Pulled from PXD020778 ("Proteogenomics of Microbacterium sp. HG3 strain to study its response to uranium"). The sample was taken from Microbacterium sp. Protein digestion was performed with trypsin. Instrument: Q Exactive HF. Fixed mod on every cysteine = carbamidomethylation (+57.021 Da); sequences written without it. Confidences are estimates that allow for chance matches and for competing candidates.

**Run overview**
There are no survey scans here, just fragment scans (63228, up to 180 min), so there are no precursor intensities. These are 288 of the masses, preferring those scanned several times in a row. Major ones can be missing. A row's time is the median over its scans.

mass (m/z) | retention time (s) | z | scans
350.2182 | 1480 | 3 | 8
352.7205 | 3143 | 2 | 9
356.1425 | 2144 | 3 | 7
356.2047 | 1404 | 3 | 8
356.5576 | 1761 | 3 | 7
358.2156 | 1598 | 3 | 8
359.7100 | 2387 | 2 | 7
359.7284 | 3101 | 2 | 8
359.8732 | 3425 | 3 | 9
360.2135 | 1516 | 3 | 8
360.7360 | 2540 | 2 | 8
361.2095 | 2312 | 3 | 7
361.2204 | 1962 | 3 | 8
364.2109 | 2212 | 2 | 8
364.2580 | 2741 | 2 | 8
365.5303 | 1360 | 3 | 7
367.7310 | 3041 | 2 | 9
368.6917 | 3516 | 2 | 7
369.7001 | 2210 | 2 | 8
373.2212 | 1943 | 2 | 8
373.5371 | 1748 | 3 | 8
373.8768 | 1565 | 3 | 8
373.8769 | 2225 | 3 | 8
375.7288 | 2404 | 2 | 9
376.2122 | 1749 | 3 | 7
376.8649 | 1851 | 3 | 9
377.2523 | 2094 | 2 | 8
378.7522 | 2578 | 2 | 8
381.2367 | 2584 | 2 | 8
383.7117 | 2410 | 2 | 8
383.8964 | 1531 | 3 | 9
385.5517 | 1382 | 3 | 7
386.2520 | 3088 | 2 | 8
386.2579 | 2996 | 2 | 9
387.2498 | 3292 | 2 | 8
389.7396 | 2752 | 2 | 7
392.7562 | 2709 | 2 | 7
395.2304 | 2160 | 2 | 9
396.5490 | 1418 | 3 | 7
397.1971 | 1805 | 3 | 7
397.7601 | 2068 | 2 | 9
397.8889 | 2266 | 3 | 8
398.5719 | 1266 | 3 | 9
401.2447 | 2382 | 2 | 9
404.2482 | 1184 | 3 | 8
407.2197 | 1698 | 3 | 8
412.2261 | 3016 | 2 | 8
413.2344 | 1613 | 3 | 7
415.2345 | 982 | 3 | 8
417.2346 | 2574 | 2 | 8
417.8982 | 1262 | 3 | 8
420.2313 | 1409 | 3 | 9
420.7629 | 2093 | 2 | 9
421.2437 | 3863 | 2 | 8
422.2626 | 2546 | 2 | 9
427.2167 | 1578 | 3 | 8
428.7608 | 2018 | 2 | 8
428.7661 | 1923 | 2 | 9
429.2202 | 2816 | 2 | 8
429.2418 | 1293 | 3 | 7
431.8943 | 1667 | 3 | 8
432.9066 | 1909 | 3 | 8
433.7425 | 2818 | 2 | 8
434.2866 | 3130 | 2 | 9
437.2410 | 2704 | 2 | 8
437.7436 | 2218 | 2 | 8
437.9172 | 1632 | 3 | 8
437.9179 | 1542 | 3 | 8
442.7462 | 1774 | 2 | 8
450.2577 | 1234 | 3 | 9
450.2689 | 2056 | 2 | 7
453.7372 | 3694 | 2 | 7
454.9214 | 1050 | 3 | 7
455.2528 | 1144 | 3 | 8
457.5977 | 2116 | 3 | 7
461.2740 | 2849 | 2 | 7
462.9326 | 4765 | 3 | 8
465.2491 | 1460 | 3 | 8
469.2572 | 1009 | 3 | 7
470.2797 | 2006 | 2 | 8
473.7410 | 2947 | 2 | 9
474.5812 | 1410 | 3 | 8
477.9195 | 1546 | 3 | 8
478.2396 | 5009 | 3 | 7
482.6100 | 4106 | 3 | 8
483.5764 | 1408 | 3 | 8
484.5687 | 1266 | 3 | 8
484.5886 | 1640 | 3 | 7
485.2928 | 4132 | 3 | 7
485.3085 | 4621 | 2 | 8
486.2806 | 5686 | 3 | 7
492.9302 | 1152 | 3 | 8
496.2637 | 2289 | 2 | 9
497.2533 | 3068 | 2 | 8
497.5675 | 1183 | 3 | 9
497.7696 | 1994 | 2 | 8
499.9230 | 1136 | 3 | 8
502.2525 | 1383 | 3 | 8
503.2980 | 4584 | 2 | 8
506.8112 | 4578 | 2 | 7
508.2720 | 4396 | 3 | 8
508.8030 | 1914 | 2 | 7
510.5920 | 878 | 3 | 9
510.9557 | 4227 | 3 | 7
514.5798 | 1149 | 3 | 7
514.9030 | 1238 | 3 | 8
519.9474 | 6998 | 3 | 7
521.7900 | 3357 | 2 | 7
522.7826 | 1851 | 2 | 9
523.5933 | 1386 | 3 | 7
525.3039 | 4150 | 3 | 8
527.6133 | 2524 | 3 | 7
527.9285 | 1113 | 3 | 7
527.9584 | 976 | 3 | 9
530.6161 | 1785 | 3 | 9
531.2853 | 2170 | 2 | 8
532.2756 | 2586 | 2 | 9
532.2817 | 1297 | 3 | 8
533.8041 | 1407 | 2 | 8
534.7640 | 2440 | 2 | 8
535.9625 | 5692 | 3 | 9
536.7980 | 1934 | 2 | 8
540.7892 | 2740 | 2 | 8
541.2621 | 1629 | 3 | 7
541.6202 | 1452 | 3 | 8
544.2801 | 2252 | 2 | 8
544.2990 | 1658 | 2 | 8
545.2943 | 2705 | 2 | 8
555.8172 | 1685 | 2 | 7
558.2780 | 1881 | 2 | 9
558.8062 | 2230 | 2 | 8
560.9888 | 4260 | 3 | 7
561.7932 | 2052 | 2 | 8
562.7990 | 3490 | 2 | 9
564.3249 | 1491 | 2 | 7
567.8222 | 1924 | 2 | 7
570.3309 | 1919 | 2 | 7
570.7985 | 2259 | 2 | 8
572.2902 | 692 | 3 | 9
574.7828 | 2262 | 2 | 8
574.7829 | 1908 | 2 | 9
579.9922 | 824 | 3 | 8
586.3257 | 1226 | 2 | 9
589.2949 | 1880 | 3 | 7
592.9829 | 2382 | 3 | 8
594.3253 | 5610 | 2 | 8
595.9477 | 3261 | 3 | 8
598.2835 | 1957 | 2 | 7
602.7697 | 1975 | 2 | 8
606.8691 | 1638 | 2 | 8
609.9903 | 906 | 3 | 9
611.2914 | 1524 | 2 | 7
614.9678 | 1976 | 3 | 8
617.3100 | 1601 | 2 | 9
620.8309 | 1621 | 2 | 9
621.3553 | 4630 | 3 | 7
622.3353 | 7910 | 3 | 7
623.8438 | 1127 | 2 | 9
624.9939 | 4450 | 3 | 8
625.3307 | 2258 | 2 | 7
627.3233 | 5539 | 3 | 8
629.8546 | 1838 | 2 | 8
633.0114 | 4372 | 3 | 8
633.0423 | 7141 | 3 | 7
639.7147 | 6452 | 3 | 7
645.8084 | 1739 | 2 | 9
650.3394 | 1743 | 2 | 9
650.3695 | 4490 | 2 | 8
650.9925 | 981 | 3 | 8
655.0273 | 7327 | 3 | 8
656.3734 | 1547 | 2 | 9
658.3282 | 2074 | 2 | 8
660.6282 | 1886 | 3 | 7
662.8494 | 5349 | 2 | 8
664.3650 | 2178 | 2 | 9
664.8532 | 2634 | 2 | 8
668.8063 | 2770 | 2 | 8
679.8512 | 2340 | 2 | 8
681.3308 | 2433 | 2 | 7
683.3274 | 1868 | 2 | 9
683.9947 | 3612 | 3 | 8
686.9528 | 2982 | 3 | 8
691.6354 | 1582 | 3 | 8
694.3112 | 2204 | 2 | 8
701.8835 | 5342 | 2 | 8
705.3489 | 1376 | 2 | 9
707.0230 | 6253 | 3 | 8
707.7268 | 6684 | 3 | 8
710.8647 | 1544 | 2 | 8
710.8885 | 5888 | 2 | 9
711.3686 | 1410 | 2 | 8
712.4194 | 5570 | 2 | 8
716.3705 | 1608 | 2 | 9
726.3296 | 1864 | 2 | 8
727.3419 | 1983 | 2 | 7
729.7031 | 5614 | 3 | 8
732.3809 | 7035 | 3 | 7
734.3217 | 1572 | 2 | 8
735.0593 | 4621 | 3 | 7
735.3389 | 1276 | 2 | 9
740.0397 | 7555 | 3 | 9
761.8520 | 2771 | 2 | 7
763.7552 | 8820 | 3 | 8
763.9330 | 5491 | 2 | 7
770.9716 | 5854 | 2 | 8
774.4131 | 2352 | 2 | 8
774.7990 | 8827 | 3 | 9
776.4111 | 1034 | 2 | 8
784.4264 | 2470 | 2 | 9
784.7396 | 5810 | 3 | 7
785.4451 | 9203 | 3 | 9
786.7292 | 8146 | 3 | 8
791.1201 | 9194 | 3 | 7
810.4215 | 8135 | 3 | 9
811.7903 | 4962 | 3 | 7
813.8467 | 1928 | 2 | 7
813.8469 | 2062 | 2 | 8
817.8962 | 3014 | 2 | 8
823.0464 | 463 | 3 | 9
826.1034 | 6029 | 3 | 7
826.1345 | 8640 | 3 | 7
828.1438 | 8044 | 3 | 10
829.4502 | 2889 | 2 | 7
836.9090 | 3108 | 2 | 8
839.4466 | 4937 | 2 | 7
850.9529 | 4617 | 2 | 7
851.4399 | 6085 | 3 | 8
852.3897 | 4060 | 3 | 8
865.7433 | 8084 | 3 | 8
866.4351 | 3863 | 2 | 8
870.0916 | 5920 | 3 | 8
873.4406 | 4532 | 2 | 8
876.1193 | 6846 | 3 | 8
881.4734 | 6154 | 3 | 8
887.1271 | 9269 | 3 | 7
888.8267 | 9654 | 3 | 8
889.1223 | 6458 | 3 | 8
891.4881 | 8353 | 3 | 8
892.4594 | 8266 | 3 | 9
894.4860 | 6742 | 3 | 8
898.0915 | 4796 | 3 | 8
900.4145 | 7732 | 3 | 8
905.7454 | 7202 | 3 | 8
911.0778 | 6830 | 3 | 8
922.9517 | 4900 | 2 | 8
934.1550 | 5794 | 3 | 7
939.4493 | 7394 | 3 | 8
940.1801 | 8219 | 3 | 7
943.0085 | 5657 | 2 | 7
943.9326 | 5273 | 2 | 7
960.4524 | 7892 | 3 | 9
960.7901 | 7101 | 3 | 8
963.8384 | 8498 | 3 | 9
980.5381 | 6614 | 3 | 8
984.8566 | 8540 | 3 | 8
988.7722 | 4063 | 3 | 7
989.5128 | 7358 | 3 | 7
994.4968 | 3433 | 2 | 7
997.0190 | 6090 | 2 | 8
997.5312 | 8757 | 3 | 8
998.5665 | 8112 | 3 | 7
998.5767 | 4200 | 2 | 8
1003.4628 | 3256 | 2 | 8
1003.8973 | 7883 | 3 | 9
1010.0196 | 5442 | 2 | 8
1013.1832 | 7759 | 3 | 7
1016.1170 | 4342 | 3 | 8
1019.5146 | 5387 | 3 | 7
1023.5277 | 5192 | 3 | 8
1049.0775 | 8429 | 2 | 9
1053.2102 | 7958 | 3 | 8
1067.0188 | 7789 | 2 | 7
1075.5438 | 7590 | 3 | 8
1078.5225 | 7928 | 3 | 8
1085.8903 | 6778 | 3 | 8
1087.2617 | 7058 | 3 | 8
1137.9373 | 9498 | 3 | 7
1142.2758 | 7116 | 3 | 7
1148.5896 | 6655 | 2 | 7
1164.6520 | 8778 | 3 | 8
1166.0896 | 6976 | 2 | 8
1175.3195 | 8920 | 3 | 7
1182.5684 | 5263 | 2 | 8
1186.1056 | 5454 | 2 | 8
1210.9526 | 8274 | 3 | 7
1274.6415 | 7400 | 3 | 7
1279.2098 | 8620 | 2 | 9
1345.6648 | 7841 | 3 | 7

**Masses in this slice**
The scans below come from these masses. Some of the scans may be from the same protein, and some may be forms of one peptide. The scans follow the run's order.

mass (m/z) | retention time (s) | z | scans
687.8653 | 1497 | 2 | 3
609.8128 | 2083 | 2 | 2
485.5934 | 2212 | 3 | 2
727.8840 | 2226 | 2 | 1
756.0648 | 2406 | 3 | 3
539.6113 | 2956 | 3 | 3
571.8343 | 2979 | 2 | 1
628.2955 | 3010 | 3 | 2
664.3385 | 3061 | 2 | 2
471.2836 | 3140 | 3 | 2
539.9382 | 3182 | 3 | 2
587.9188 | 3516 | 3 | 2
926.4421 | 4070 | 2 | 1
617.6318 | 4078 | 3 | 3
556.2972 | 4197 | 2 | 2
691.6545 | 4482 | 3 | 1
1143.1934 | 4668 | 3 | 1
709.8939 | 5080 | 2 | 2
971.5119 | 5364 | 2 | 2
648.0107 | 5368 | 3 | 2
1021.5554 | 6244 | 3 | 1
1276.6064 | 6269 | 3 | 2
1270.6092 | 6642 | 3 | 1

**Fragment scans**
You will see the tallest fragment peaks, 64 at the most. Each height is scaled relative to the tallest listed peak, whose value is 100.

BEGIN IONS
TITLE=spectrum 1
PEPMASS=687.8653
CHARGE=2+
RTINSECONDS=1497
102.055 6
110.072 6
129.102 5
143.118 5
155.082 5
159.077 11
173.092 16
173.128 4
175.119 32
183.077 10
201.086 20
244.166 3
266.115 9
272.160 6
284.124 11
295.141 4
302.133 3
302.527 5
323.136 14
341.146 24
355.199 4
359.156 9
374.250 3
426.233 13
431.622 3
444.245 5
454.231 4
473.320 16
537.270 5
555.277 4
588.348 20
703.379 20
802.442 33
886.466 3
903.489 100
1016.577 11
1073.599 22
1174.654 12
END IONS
Peak labels:
mz,ion
175.119,y1 +R
374.250,y3 +AK
473.320,y4 +V
588.348,y5 +D
703.379,y6 +D
802.442,y7 +V
903.489,y8 +T
1016.577,y9 +I
1073.599,y10 +G
1174.654,y11 +T
201.086,b2 +EA
302.133,b3 +T
359.156,b4 +G
886.466,y8-NH3
183.077,b2-H2O
284.124,b3-H2O
341.146,b4-H2O
454.231,b5-H2O
555.277,b6-H2O
102.055,a1
173.092,a2
159.077,internal TG
272.160,internal TGI
ID: EATGITVDDVAKR (99%)
Source protein: Glycine dehydrogenase (decarboxylating) (gcvP, A0A4Y4BAK5, Microbacterium maritypicum)

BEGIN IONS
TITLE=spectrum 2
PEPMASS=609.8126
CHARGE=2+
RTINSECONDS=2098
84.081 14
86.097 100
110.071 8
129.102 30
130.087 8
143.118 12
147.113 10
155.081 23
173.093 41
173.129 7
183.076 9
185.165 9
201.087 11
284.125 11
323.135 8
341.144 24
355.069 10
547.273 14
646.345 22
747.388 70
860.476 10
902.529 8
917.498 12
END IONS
Compared with scan 1, this peptide measures about 156.11 Da lighter. The peaks in common include that scan's b2. Shifted by that mass: scan 1's y6 to 547.273 (y5 here), y7 to 646.345 (y6 here), y8 to 747.388 (y7 here), y9 to 860.476 (y8 here), y10 to 917.498 (y9 here).
Peak labels:
mz,ion
147.113,y1 +K
547.273,y5
646.345,y6 +V
747.388,y7 +T
860.476,y8 +I
917.498,y9 +G
201.087,b2 +EA
129.102,y1-H2O
130.087,y1-NH3
183.076,b2-H2O
284.125,b3-H2O
341.144,b4-H2O
173.093,a2
84.081,immonium K-NH3
86.097,immonium L/I
ID: EATGITVDDVAK (99%)
Source protein: Glycine dehydrogenase (decarboxylating) (gcvP, A0A4Y4BAK5, Microbacterium maritypicum)

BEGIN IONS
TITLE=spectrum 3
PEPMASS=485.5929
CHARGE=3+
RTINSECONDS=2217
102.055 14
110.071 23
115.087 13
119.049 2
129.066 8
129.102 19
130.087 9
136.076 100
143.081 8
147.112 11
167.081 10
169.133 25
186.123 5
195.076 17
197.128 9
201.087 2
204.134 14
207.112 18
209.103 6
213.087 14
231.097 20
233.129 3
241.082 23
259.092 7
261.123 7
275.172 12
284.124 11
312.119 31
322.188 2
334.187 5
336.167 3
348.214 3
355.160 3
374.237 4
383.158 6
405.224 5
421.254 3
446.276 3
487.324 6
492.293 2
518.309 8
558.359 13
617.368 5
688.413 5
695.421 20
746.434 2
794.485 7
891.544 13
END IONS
Peak labels:
mz,ion
147.112,y1 +K
204.134,y2 +G
275.172,y3 +A
374.237,y4 +V
487.324,y5 +L
558.359,y6 +A
695.421,y7 +H
348.214,y7++
794.485,y8 +V
891.544,y9 +P
446.276,y9++
259.092,b2 +EE
129.102,y1-H2O
130.087,y1-NH3
186.123,y2-H2O
241.082,b2-H2O
312.119,b3-H2O
383.158,b4-H2O
102.055,a1
231.097,a2
115.087,internal AA-CO
129.066,internal AG
143.081,internal AA
169.133,internal PV-CO
197.128,internal PV
201.087,internal EA
209.103,internal HA
233.129,internal YP-CO
261.123,internal YP
322.188,internal HAL
334.187,internal PVH
405.224,internal PVHA
421.254,internal VHAL
518.309,internal PVHAL
110.071,immonium H
136.076,immonium Y
ID: EEAAYPVHALVAGK (99%)
Source protein: Glycine dehydrogenase (decarboxylating) (gcvP, A0A4Y4BAK5, Microbacterium maritypicum)

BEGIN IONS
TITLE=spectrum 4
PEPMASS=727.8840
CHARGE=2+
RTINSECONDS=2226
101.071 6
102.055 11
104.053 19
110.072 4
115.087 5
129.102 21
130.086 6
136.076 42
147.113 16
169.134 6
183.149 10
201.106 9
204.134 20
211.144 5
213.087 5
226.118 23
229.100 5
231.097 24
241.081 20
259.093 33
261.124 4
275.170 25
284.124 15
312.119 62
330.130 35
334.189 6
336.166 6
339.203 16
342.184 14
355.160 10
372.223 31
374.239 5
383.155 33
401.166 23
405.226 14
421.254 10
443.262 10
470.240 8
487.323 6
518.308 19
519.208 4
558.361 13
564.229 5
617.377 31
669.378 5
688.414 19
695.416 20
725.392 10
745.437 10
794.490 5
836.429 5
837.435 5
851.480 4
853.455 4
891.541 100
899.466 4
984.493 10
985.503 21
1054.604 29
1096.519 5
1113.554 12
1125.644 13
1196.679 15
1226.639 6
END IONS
Same neutral mass as scan 3, at another charge and at about the same time. Recurring here: that scan's y2, y3, y4, y5, y6, y7, y8 and y9.
Peak labels:
mz,ion
147.113,y1 +K
204.134,y2 +G
275.170,y3 +A
374.239,y4 +V
487.323,y5 +L
558.361,y6 +A
695.416,y7 +H
794.490,y8 +V
891.541,y9 +P
1054.604,y10 +Y
1125.644,y11 +A
1196.679,y12 +A
259.093,b2 +EE
330.130,b3 +A
401.166,b4 +A
564.229,b5 +Y
129.102,y1-H2O
130.086,y1-NH3
241.081,b2-H2O
312.119,b3-H2O
383.155,b4-H2O
102.055,a1
231.097,a2
261.124,internal YP
334.189,internal PVH
405.226,internal PVHA
421.254,internal VHAL
518.308,internal PVHAL
617.377,internal PVHALV
110.072,immonium H
136.076,immonium Y
ID: EEAAYPVHALVAGK (99%)
Source protein: Glycine dehydrogenase (decarboxylating) (gcvP, A0A4Y4BAK5, Microbacterium maritypicum)
Likely co-fragmented peptide: MPLQMQGPQAPQK/2 at m/z 727.37, with b2 229.100, b3 342.184, y3 372.223, y4 443.262, b4 470.240, y7 725.392, y8 853.455, y9 984.493

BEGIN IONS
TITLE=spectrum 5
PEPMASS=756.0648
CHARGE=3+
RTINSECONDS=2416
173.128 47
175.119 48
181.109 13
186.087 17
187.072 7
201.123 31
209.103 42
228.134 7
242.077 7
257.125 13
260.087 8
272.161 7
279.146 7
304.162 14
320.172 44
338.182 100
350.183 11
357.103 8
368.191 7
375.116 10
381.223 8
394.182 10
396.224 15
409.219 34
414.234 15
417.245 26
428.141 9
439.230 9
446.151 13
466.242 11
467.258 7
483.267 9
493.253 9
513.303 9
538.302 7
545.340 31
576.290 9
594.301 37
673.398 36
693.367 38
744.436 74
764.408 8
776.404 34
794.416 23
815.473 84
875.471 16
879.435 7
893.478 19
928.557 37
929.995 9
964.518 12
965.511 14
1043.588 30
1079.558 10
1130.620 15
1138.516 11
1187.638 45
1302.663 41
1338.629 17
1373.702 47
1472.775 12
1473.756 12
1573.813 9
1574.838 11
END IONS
Peak labels:
mz,ion
175.119,y1 +R
304.162,y2 +E
417.245,y3 +L
545.340,y4 +K
673.398,y5 +Q
744.436,y6 +A
815.473,y7 +A
928.557,y8 +L
1043.588,y9 +D
1130.620,y10 +S
1187.638,y11 +G
1302.663,y12 +D
1373.702,y13 +A
1472.775,y14 +V
1573.813,y15 +T
201.123,b2 +SI
338.182,b3 +H
409.219,b4 +A
466.242,b5 +G
594.301,b6 +Q
693.367,b7 +V
794.416,b8 +T
893.478,b9 +V
964.518,b10 +A
1079.558,b11 +D
1338.629,b14 +GSD
320.172,b3-H2O
576.290,b6-H2O
776.404,b8-H2O
875.471,b9-H2O
173.128,a2
381.223,a4
181.109,internal HA-CO
186.087,internal GQ
187.072,internal AD
209.103,internal HA
228.134,internal QV
242.077,internal DGS-H2O
257.125,internal AGQ
260.087,internal DGS
272.161,internal TVA
375.116,internal DGSD
394.182,internal HAGQ
ID: SIHAGQVTVADGSDLAAQKLER (99%)

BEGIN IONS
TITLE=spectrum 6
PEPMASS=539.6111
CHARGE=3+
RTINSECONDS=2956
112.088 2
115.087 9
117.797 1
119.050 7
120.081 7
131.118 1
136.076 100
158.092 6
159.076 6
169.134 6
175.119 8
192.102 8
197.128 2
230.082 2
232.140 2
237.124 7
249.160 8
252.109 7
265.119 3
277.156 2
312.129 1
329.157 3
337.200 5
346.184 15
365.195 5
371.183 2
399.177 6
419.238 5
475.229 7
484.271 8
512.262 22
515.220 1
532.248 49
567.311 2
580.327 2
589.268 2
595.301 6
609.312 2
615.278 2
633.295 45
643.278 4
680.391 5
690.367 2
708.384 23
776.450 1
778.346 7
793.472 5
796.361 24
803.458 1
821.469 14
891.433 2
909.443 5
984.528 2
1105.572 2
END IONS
Peak labels:
mz,ion
175.119,y1 +R
232.140,y2 +G
346.184,y3 +N
475.229,y4 +E
532.248,y5 +G
633.295,y6 +T
796.361,y7 +Y
909.443,y8 +L
1105.572,y10 +PV
365.195,b4
512.262,b5 +F
609.312,b6 +P
708.384,b7 +V
821.469,b8 +L
984.528,b9 +Y
158.092,y1-NH3
329.157,y3-NH3
515.220,y5-NH3
778.346,y7-H2O
891.433,y8-H2O
690.367,b7-H2O
803.458,b8-H2O
337.200,a4
484.271,a5
680.391,a7
793.472,a8
159.076,internal TG
169.134,internal PV-CO
197.128,internal PV
237.124,internal YT-CO
249.160,internal LY-CO
252.109,internal GGH
265.119,internal YT
277.156,internal LY
399.177,internal GGHF
112.088,immonium R-NH3
120.081,immonium F
136.076,immonium Y
ID: LGGHFPVLYTGENGR (99%)
Source protein: Glycine dehydrogenase (decarboxylating) (gcvP, A0A4Y4BAK5, Microbacterium maritypicum)

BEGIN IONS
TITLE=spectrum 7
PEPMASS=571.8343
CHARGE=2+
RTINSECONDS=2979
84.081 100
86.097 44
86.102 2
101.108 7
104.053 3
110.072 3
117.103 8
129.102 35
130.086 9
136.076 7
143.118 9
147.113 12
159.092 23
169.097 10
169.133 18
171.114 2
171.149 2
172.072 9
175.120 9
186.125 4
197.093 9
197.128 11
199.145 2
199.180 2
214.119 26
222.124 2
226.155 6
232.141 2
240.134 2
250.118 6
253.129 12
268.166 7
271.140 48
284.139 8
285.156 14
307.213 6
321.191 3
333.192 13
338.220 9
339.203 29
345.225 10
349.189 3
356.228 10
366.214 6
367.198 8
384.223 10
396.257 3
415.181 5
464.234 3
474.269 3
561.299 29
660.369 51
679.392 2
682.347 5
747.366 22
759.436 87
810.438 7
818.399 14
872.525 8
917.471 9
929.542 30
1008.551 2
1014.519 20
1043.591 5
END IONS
Peak labels:
mz,ion
175.120,y1 +R
232.141,y2 +G
345.225,y3 +L
474.269,y4 +E
561.299,y5 +S
660.369,y6 +V
759.436,y7 +V
872.525,y8 +I
929.542,y9 +G
1043.591,y10 +N
214.119,b2 +VN
271.140,b3 +G
384.223,b4 +I
197.093,b2-NH3
253.129,b3-H2O
366.214,b4-H2O
367.198,b4-NH3
186.125,a2
356.228,a4
143.118,internal GI-CO
171.114,internal GI
171.149,internal VV-CO
172.072,internal NG
199.145,internal VV
285.156,internal NGI
86.097,immonium L/I
ID: VNGIVVSELGR (90%)
Source protein: rRNA pseudouridine synthase (NMQ05_06835, A0ACD4B9X4, Microbacterium maritypicum)
Likely co-fragmented peptide: KPVAPWMWK/2 at m/z 571.81, with y1 147.113, b2 226.155, y2 333.192, y3 464.234, b6 679.392, y5 747.366, b7 810.438, y6 818.399, y7 917.471, y8 1014.519

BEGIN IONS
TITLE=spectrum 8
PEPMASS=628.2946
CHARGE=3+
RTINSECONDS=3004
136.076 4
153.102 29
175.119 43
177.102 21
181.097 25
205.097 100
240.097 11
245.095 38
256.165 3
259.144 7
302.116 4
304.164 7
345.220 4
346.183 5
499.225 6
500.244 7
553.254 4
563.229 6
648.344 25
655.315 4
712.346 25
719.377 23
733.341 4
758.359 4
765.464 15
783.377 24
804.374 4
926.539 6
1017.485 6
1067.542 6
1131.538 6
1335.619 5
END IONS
Peak labels:
mz,ion
175.119,y1 +R
345.220,y3 +AV
655.315,y5 +YM[+15.9949]
712.346,y6 +G
783.377,y7 +A
1017.485,y9 +PH
1131.538,y11 +GG
1335.619,y13 +GF
205.097,b2 +FG
304.164,b3 +V
648.344,y6-CH4SO
719.377,y7-CH4SO
177.102,a2
245.095,internal PM[+15.9949]
302.116,internal PM[+15.9949]G
563.229,internal PM[+15.9949]GFGG
136.076,immonium Y
ID: FGVPM[+15.9949]GFGGPHAGYM[+15.9949]AVR (99%)
Source protein: Glycine dehydrogenase (decarboxylating) (gcvP, A0A4Y4BAK5, Microbacterium maritypicum)

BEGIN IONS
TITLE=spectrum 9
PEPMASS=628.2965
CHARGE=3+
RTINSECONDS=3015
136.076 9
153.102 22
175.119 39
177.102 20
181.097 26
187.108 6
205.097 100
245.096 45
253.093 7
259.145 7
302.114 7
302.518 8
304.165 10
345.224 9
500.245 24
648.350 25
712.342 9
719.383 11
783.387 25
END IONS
The same precursor as scan 8 and at about the same time. Shared peaks include scan 8's b2, b3, y1, y3, y6 and y7.
Peak labels:
mz,ion
175.119,y1 +R
345.224,y3 +AV
712.342,y6 +GYM[+15.9949]
783.387,y7 +A
205.097,b2 +FG
304.165,b3 +V
648.350,y6-CH4SO
719.383,y7-CH4SO
177.102,a2
245.096,internal PM[+15.9949]
136.076,immonium Y
ID: FGVPM[+15.9949]GFGGPHAGYM[+15.9949]AVR (90%)
Source protein: Glycine dehydrogenase (decarboxylating) (gcvP, A0A4Y4BAK5, Microbacterium maritypicum)

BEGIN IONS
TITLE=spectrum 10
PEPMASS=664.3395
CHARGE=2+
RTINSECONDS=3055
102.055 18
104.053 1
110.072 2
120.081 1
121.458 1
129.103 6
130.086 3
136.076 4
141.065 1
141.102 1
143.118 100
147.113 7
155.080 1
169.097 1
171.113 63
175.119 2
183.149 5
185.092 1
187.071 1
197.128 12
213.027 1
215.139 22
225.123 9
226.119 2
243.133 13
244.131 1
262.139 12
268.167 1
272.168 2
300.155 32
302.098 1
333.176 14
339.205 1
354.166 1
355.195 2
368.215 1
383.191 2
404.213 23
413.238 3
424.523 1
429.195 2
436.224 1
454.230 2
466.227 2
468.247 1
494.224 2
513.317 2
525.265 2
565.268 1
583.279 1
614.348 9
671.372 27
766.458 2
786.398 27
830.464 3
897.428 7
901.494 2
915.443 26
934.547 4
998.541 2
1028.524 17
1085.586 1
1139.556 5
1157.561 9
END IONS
Peak labels:
mz,ion
147.113,y1 +K
262.139,y2 +D
333.176,y3 +A
404.213,y4 +A
614.348,y6 +PI
671.372,y7 +G
786.398,y8 +D
915.443,y9 +E
1028.524,y10 +L
1157.561,y11 +E
171.113,b2 +GI
300.155,b3 +E
413.238,b4 +L
129.103,y1-H2O
130.086,y1-NH3
244.131,y2-H2O
897.428,y9-H2O
1139.556,y11-H2O
143.118,a2
155.080,internal GP
187.071,internal AD
215.139,internal IE-CO
225.123,internal IE-H2O
243.133,internal IE
268.167,internal GPI
302.098,internal EDG
383.191,internal DGPI
468.247,internal PIAAD
102.055,immonium E
ID: GIELEDGPIAADK (99%)
Source protein: rRNA pseudouridine synthase (NMQ05_06835, A0ACD4B9X4, Microbacterium maritypicum)

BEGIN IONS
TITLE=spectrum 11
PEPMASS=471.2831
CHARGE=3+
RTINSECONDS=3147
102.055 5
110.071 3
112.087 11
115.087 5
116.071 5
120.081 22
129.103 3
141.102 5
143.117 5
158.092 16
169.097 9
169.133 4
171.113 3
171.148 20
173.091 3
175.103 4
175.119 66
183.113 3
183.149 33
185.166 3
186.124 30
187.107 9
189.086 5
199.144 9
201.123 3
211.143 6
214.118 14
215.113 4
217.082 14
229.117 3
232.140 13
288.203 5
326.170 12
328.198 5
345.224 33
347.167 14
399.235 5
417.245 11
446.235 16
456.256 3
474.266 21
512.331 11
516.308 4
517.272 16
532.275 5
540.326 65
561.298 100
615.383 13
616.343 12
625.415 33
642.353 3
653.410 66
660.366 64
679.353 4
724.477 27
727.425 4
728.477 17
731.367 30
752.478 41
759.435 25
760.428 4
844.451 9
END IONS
Relative to scan 7, this peptide measures about 269.17 Da heavier. Recurring here: that scan's y1, y2, y3, y4, y5, y6 and y7. Shifted by that mass: that scan's b3 to 540.326 (b5 here), b4 to 653.410 (b6 here).
Peak labels:
mz,ion
175.119,y1 +R
232.140,y2 +G
345.224,y3 +L
474.266,y4 +E
561.298,y5 +S
660.366,y6 +V
759.435,y7 +V
540.326,b5
653.410,b6 +I
752.478,b7 +V
158.092,y1-NH3
215.113,y2-NH3
328.198,y3-NH3
456.256,y4-H2O
642.353,y6-H2O
512.331,a5
625.415,a6
724.477,a7
143.117,internal GI-CO
169.097,internal VS-H2O
171.113,internal GI
171.148,internal VV-CO
186.124,internal VN-CO
187.107,internal VS
189.086,internal SE-CO
199.144,internal VV
214.118,internal VN
217.082,internal SE
102.055,immonium E
112.087,immonium R-NH3
ID: IRVNGIVVSELGR (99%)
Source protein: rRNA pseudouridine synthase (NMQ05_06835, A0ACD4B9X4, Microbacterium maritypicum)

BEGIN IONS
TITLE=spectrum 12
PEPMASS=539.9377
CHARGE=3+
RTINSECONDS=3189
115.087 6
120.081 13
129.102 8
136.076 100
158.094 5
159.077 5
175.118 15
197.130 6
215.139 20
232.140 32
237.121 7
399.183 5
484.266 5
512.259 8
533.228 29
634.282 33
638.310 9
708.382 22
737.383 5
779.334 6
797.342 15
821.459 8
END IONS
Compared with scan 6, this peptide measures about 0.98 Da heavier. The peaks in common include scan 6's b5, b7, b8, y1 and y2. Shifted by that mass: scan 6's y5 to 533.228, y6 to 634.282, y7 to 797.342.
Peak labels:
mz,ion
175.118,y1 +R
232.140,y2 +G
533.228,y5 +GEN[+0.9840]
634.282,y6 +T
797.342,y7 +Y
512.259,b5
708.382,b7 +PV
821.459,b8 +L
158.094,y1-NH3
779.334,y7-H2O
484.266,a5
159.077,internal TG
197.130,internal PV
120.081,immonium F
136.076,immonium Y
ID: LGGHFPVLYTGEN[+0.9840]GR (98%)
Source protein: Glycine dehydrogenase (decarboxylating) (gcvP, A0A4Y4BAK5, Microbacterium maritypicum)

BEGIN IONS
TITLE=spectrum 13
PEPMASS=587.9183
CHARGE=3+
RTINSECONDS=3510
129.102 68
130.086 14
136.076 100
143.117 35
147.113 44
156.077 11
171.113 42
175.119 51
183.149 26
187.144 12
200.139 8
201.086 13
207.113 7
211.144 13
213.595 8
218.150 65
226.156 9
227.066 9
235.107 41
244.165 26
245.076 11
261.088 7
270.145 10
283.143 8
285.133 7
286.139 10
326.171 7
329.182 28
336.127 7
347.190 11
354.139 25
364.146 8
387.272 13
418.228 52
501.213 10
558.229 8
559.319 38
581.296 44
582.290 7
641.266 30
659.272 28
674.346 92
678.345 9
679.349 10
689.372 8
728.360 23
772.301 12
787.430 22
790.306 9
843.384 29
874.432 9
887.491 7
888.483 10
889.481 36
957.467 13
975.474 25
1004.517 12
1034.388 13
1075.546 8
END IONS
Peak labels:
mz,ion
147.113,y1 +K
218.150,y2 +A
347.190,y3 +E
418.228,y4 +A
581.296,y5 +Y
728.360,y6 +F
843.384,y7 +D
354.139,b3 +TDH
501.213,b4 +F
558.229,b5 +G
659.272,b6 +T
790.306,b7 +M
1034.388,b9 +ED
129.102,y1-H2O
130.086,y1-NH3
200.139,y2-H2O
329.182,y3-H2O
336.127,b3-H2O
641.266,b6-H2O
772.301,b7-H2O
201.086,internal AE
207.113,internal YA-CO
227.066,internal ED-H2O
235.107,internal YA
245.076,internal ED
261.088,internal ME
285.133,internal HF
136.076,immonium Y
ID: TDHFGTMEDFYAEAK (99%)
Likely co-fragmented peptide: KPTVEFGDTIDGDLVR/3 at m/z 587.97, with y1 175.119, b2 226.156, y3 387.272, y5 559.319, y6 674.346, y7 787.430, b8 874.432, b9 975.474

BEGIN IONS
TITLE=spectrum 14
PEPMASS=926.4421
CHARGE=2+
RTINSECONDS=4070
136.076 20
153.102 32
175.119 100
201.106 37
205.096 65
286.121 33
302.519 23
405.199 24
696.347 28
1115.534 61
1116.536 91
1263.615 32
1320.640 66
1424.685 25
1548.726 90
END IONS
Peak labels: no ion series assigned
ID: none found

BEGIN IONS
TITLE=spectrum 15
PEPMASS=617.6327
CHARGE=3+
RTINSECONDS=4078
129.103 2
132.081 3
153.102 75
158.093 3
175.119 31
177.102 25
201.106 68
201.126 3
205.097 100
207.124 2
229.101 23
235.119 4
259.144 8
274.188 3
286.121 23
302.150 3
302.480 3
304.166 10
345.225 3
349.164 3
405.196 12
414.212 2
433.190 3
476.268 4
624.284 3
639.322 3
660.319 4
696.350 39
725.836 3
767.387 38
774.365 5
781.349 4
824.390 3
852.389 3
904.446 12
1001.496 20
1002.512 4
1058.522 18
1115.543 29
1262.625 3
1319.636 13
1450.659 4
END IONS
Compared with scan 8, this peptide measures about 31.99 Da lighter. Shared peaks include that scan's b2, b3, y1 and y3.
Peak labels:
mz,ion
175.119,y1 +R
274.188,y2 +V
345.225,y3 +A
476.268,y4 +M
639.322,y5 +Y
696.350,y6 +G
767.387,y7 +A
904.446,y8 +H
1001.496,y9 +P
1058.522,y10 +G
1115.543,y11 +G
1319.636,y13 +GF
660.319,y13++
725.836,y14++ +M
774.365,y15++ +P
205.097,b2 +FG
304.166,b3 +V
158.093,y1-NH3
177.102,a2
201.106,internal PM-CO
207.124,internal PH-CO
229.101,internal PM
235.119,internal PH
286.121,internal PMG
349.164,internal GGPH
433.190,internal PMGF
ID: FGVPMGFGGPHAGYMAVR (99%)
Source protein: Glycine dehydrogenase (decarboxylating) (gcvP, A0A4Y4BAK5, Microbacterium maritypicum)

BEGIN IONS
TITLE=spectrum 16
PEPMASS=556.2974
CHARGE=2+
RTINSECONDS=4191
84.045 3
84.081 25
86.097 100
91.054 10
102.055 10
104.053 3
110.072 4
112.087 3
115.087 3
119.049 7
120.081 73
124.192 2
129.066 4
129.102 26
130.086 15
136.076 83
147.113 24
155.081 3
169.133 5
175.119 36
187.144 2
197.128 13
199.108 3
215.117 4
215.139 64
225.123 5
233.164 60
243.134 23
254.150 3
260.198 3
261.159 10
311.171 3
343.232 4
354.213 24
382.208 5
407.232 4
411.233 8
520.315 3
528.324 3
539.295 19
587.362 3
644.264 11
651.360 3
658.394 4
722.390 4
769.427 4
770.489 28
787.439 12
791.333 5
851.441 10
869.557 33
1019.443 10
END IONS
Peak labels:
mz,ion
147.113,y1 +K
260.198,y2 +I
407.232,y3 +M[+15.9949]
520.315,y4 +I
651.360,y5 +M
722.390,y6 +A
851.441,y7 +E
261.159,b2 +FI
129.102,y1-H2O
130.086,y1-NH3
343.232,y3-CH4SO
587.362,y5-CH4SO
658.394,y6-CH4SO
787.439,y7-CH4SO
233.164,a2
84.045,immonium E-H2O
84.081,immonium K-NH3
86.097,immonium L/I
102.055,immonium E
104.053,immonium M
120.081,immonium F
ID: FIEAMIM[+15.9949]IK (98%)
Source protein: Glycine dehydrogenase (decarboxylating) (gcvP, A0A4Y4BAK5, Microbacterium maritypicum)

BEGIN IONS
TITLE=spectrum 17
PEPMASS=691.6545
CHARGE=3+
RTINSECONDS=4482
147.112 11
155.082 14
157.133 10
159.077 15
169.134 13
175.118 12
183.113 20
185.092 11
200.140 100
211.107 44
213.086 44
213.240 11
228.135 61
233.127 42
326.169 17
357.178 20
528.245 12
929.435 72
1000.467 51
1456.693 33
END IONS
Peak labels:
mz,ion
147.112,y1 +K
929.435,y7
1000.467,y8 +A
1456.693,y12
228.135,b2 +NL
357.178,b3 +E
211.107,b2-NH3
200.140,a2
185.092,internal PD-CO
213.086,internal PD
ID: NLEPYPDLMAPCWTTHK (90%)

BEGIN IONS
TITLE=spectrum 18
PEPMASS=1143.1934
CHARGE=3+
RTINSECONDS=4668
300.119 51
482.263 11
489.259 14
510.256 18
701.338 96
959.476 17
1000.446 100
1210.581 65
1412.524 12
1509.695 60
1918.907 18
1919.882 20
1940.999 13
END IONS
Peak labels:
mz,ion
489.259,y4
701.338,y6 +PD
1000.446,y9 +PSD
1210.581,y11 +PL
1509.695,y14 +PSD
959.476,b9
300.119,internal PSD
510.256,internal PSDPL
ID: VRGDTIETSWQDSEVSGAPSDPLPSDPDWAGR (60%)

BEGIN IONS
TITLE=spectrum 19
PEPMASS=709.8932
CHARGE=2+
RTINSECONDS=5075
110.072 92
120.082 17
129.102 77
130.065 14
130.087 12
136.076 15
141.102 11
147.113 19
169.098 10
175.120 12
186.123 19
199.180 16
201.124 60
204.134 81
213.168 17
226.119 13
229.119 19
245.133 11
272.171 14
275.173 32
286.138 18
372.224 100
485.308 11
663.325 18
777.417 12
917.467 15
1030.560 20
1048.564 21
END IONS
Peak labels:
mz,ion
147.113,y1 +K
204.134,y2 +G
275.173,y3 +A
372.224,y4 +P
485.308,y5 +L
663.325,b6
129.102,y1-H2O
130.087,y1-NH3
186.123,y2-H2O
141.102,internal PA-CO
169.098,internal PA
226.119,internal PAG
110.072,immonium H
120.082,immonium F
ID: [-17.0265]-QFGPLHLGTLPAGK (90%)
Source protein: rRNA pseudouridine synthase (NMQ05_06835, A0ACD4B9X4, Microbacterium maritypicum)

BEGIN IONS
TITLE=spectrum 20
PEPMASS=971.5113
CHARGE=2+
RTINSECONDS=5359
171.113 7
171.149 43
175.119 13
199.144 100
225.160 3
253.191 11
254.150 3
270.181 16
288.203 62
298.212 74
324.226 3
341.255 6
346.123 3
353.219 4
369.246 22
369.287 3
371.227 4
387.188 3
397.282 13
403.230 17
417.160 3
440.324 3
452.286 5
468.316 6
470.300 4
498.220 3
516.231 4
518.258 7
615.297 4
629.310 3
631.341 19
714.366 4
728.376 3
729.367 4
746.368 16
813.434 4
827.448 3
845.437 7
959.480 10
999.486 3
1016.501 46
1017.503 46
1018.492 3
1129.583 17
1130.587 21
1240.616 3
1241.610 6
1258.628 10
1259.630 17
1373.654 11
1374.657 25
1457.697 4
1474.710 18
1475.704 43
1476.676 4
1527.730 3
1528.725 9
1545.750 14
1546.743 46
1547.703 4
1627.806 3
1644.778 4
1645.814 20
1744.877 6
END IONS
Peak labels:
mz,ion
175.119,y1 +R
288.203,y2 +L
403.230,y3 +D
518.258,y4 +D
631.341,y5 +L
746.368,y6 +D
845.437,y7 +V
959.480,y8 +N
1016.501,y9 +G
1129.583,y10 +L
1258.628,y11 +E
1373.654,y12 +D
1474.710,y13 +T
1545.750,y14 +A
199.144,b2 +VV
298.212,b3 +V
397.282,b4 +V
468.316,b5 +A
813.434,b8 +TDE
1240.616,y11-H2O
1241.610,y11-NH3
1527.730,y14-H2O
1528.725,y14-NH3
171.149,a2
369.287,a4
440.324,a5
171.113,internal VA
270.181,internal VVA
346.123,internal TDE
371.227,internal VVAT
387.188,internal VATD
417.160,internal ATDE
1017.503,y9 isotope
1130.587,y10 isotope
ID: VVVVATDELGNVDLDDLR (99%)
Source protein: Glycine dehydrogenase (decarboxylating) (gcvP, A0A4Y4BAK5, Microbacterium maritypicum)

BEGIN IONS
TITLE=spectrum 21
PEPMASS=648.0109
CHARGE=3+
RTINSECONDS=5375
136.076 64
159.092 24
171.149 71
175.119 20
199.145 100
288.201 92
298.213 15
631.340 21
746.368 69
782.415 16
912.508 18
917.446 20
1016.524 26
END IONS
Same neutral mass as scan 20, in a different charge state and at about the same time. Shared peaks include scan 20's b2, b3, y1, y2, y5 and y6.
Peak labels:
mz,ion
175.119,y1 +R
288.201,y2 +L
631.340,y5 +LDD
746.368,y6 +D
199.145,b2 +VV
298.213,b3 +V
171.149,a2
ID: VVVVATDELGNVDLDDLR (90%)
Source protein: Glycine dehydrogenase (decarboxylating) (gcvP, A0A4Y4BAK5, Microbacterium maritypicum)

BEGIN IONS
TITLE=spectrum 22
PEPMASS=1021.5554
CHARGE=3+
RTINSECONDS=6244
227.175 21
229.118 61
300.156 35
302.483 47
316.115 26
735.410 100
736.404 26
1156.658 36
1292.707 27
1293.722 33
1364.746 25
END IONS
Peak labels:
mz,ion
735.410,y7
1292.707,y12
229.118,b2 +LD
300.156,b3 +A
227.175,internal LL
316.115,internal DAE
ID: LDAETSGLLILTNDGALAHVLAHPSFGVTK via the M+2 peak (55%)
Source protein: rRNA pseudouridine synthase (NMQ05_06835, A0ACD4B9X4, Microbacterium maritypicum), if the peptide is right

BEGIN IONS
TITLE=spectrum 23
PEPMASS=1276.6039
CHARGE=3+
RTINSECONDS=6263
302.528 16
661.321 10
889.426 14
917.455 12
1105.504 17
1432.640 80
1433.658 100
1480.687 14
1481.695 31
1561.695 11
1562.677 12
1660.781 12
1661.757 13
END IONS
Peak labels:
mz,ion
661.321,y5
889.426,y7 +DL
1105.504,y9 +SE
1432.640,y12 +PTE
1561.695,y13 +E
1660.781,y14 +V
917.455,b8
1480.687,b13
1481.695,y27-H2O++
ID: LIDYGFHAPTMSFPVAGTLM[+15.9949]VEPTESEDLDEIER via the M+2 peak (50%) / LIDYGFHAPTM[+15.9949]SFPVAGTLMVEPTESEDLDEIER via the M+2 peak (5%)
Source protein: Glycine dehydrogenase (decarboxylating) (gcvP, A0A4Y4BAK5, Microbacterium maritypicum), if the peptide is right

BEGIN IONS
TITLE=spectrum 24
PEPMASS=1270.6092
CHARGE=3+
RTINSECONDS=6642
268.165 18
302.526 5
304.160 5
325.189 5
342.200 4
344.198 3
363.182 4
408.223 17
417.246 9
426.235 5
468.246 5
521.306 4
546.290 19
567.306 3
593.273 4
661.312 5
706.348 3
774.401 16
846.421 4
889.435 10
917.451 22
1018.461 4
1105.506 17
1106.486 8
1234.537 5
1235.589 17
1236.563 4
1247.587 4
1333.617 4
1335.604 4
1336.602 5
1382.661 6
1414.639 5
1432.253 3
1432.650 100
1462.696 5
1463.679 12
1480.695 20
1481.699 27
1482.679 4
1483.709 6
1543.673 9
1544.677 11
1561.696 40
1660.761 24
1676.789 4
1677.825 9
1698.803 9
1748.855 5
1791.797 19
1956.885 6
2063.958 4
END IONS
Peak labels:
mz,ion
304.160,y2 +ER
417.246,y3 +I
546.290,y4 +E
661.312,y5 +D
774.401,y6 +L
889.435,y7 +D
1018.461,y8 +E
1105.506,y9 +S
1234.537,y10 +E
1335.604,y11 +T
1432.650,y12 +P
1561.696,y13 +E
1660.761,y14 +V
1791.797,y15 +M
1482.679,y27++
342.200,b3 +LID
846.421,b7
917.451,b8 +A
1333.617,b12
1480.695,b13 +F
1676.789,b15 +PV
1414.639,y12-H2O
1543.673,y13-H2O
1544.677,y13-NH3
1462.696,b13-H2O
268.165,internal PVA
325.189,internal PVAG
344.198,internal FPV
426.235,internal PVAGT
1336.602,y11 isotope
1481.699,b13 isotope
ID: LIDYGFHAPTMSFPVAGTLMVEPTESEDLDEIER (99%)
Source protein: Glycine dehydrogenase (decarboxylating) (gcvP, A0A4Y4BAK5, Microbacterium maritypicum)

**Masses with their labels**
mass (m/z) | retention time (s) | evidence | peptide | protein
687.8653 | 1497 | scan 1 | EATGITVDDVAKR | gcvP
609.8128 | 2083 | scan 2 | EATGITVDDVAK | gcvP
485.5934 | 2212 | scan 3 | EEAAYPVHALVAGK | gcvP
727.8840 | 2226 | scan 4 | EEAAYPVHALVAGK | gcvP
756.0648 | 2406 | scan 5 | SIHAGQVTVADGSDLAAQKLER | -
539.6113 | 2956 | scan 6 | LGGHFPVLYTGENGR | gcvP
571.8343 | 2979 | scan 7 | VNGIVVSELGR | rRNA pseudouridine synthase (A0ACD4B9X4)
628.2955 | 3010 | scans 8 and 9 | FGVPM[+15.9949]GFGGPHAGYM[+15.9949]AVR | gcvP
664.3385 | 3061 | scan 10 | GIELEDGPIAADK | rRNA pseudouridine synthase (A0ACD4B9X4)
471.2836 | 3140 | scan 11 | IRVNGIVVSELGR | rRNA pseudouridine synthase (A0ACD4B9X4)
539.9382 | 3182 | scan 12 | LGGHFPVLYTGEN[+0.9840]GR | gcvP
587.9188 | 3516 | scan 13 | TDHFGTMEDFYAEAK | -
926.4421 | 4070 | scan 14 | unassigned | -
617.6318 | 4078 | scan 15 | FGVPMGFGGPHAGYMAVR | gcvP
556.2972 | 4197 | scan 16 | FIEAMIM[+15.9949]IK | gcvP
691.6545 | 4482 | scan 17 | NLEPYPDLMAPCWTTHK | -
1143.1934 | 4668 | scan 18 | VRGDTIETSWQDSEVSGAPSDPLPSDPDWAGR (uncertain) | -
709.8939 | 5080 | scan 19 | [-17.0265]-QFGPLHLGTLPAGK | rRNA pseudouridine synthase (A0ACD4B9X4)
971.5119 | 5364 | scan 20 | VVVVATDELGNVDLDDLR | gcvP
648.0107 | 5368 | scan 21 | VVVVATDELGNVDLDDLR | gcvP
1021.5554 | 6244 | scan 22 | LDAETSGLLILTNDGALAHVLAHPSFGVTK via the M+2 peak (uncertain) | rRNA pseudouridine synthase (A0ACD4B9X4), if the peptide is right
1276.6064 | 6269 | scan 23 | LIDYGFHAPTMSFPVAGTLM[+15.9949]VEPTESEDLDEIER via the M+2 peak (uncertain) | gcvP, if the peptide is right
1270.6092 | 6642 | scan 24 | LIDYGFHAPTMSFPVAGTLMVEPTESEDLDEIER | gcvP

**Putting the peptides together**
- Scans 1, 2, 3, 4, 6, 8, 9, 12, 15, 16, 20, 21 and 24: 8 peptides of Glycine dehydrogenase (decarboxylating) (gcvP, A0A4Y4BAK5, Microbacterium maritypicum). These scans cover residues 279-296, 622-639, 803-817, 831-886 and 926-939 of its 967 residues. Scan 23 may belong here too.
- Scans 7, 10, 11 and 19: 4 peptides of rRNA pseudouridine synthase (NMQ05_06835, A0ACD4B9X4, Microbacterium maritypicum). These scans cover residues 43-55, 168-180 and 223-236 of its 268 residues. Scan 22 may belong here too.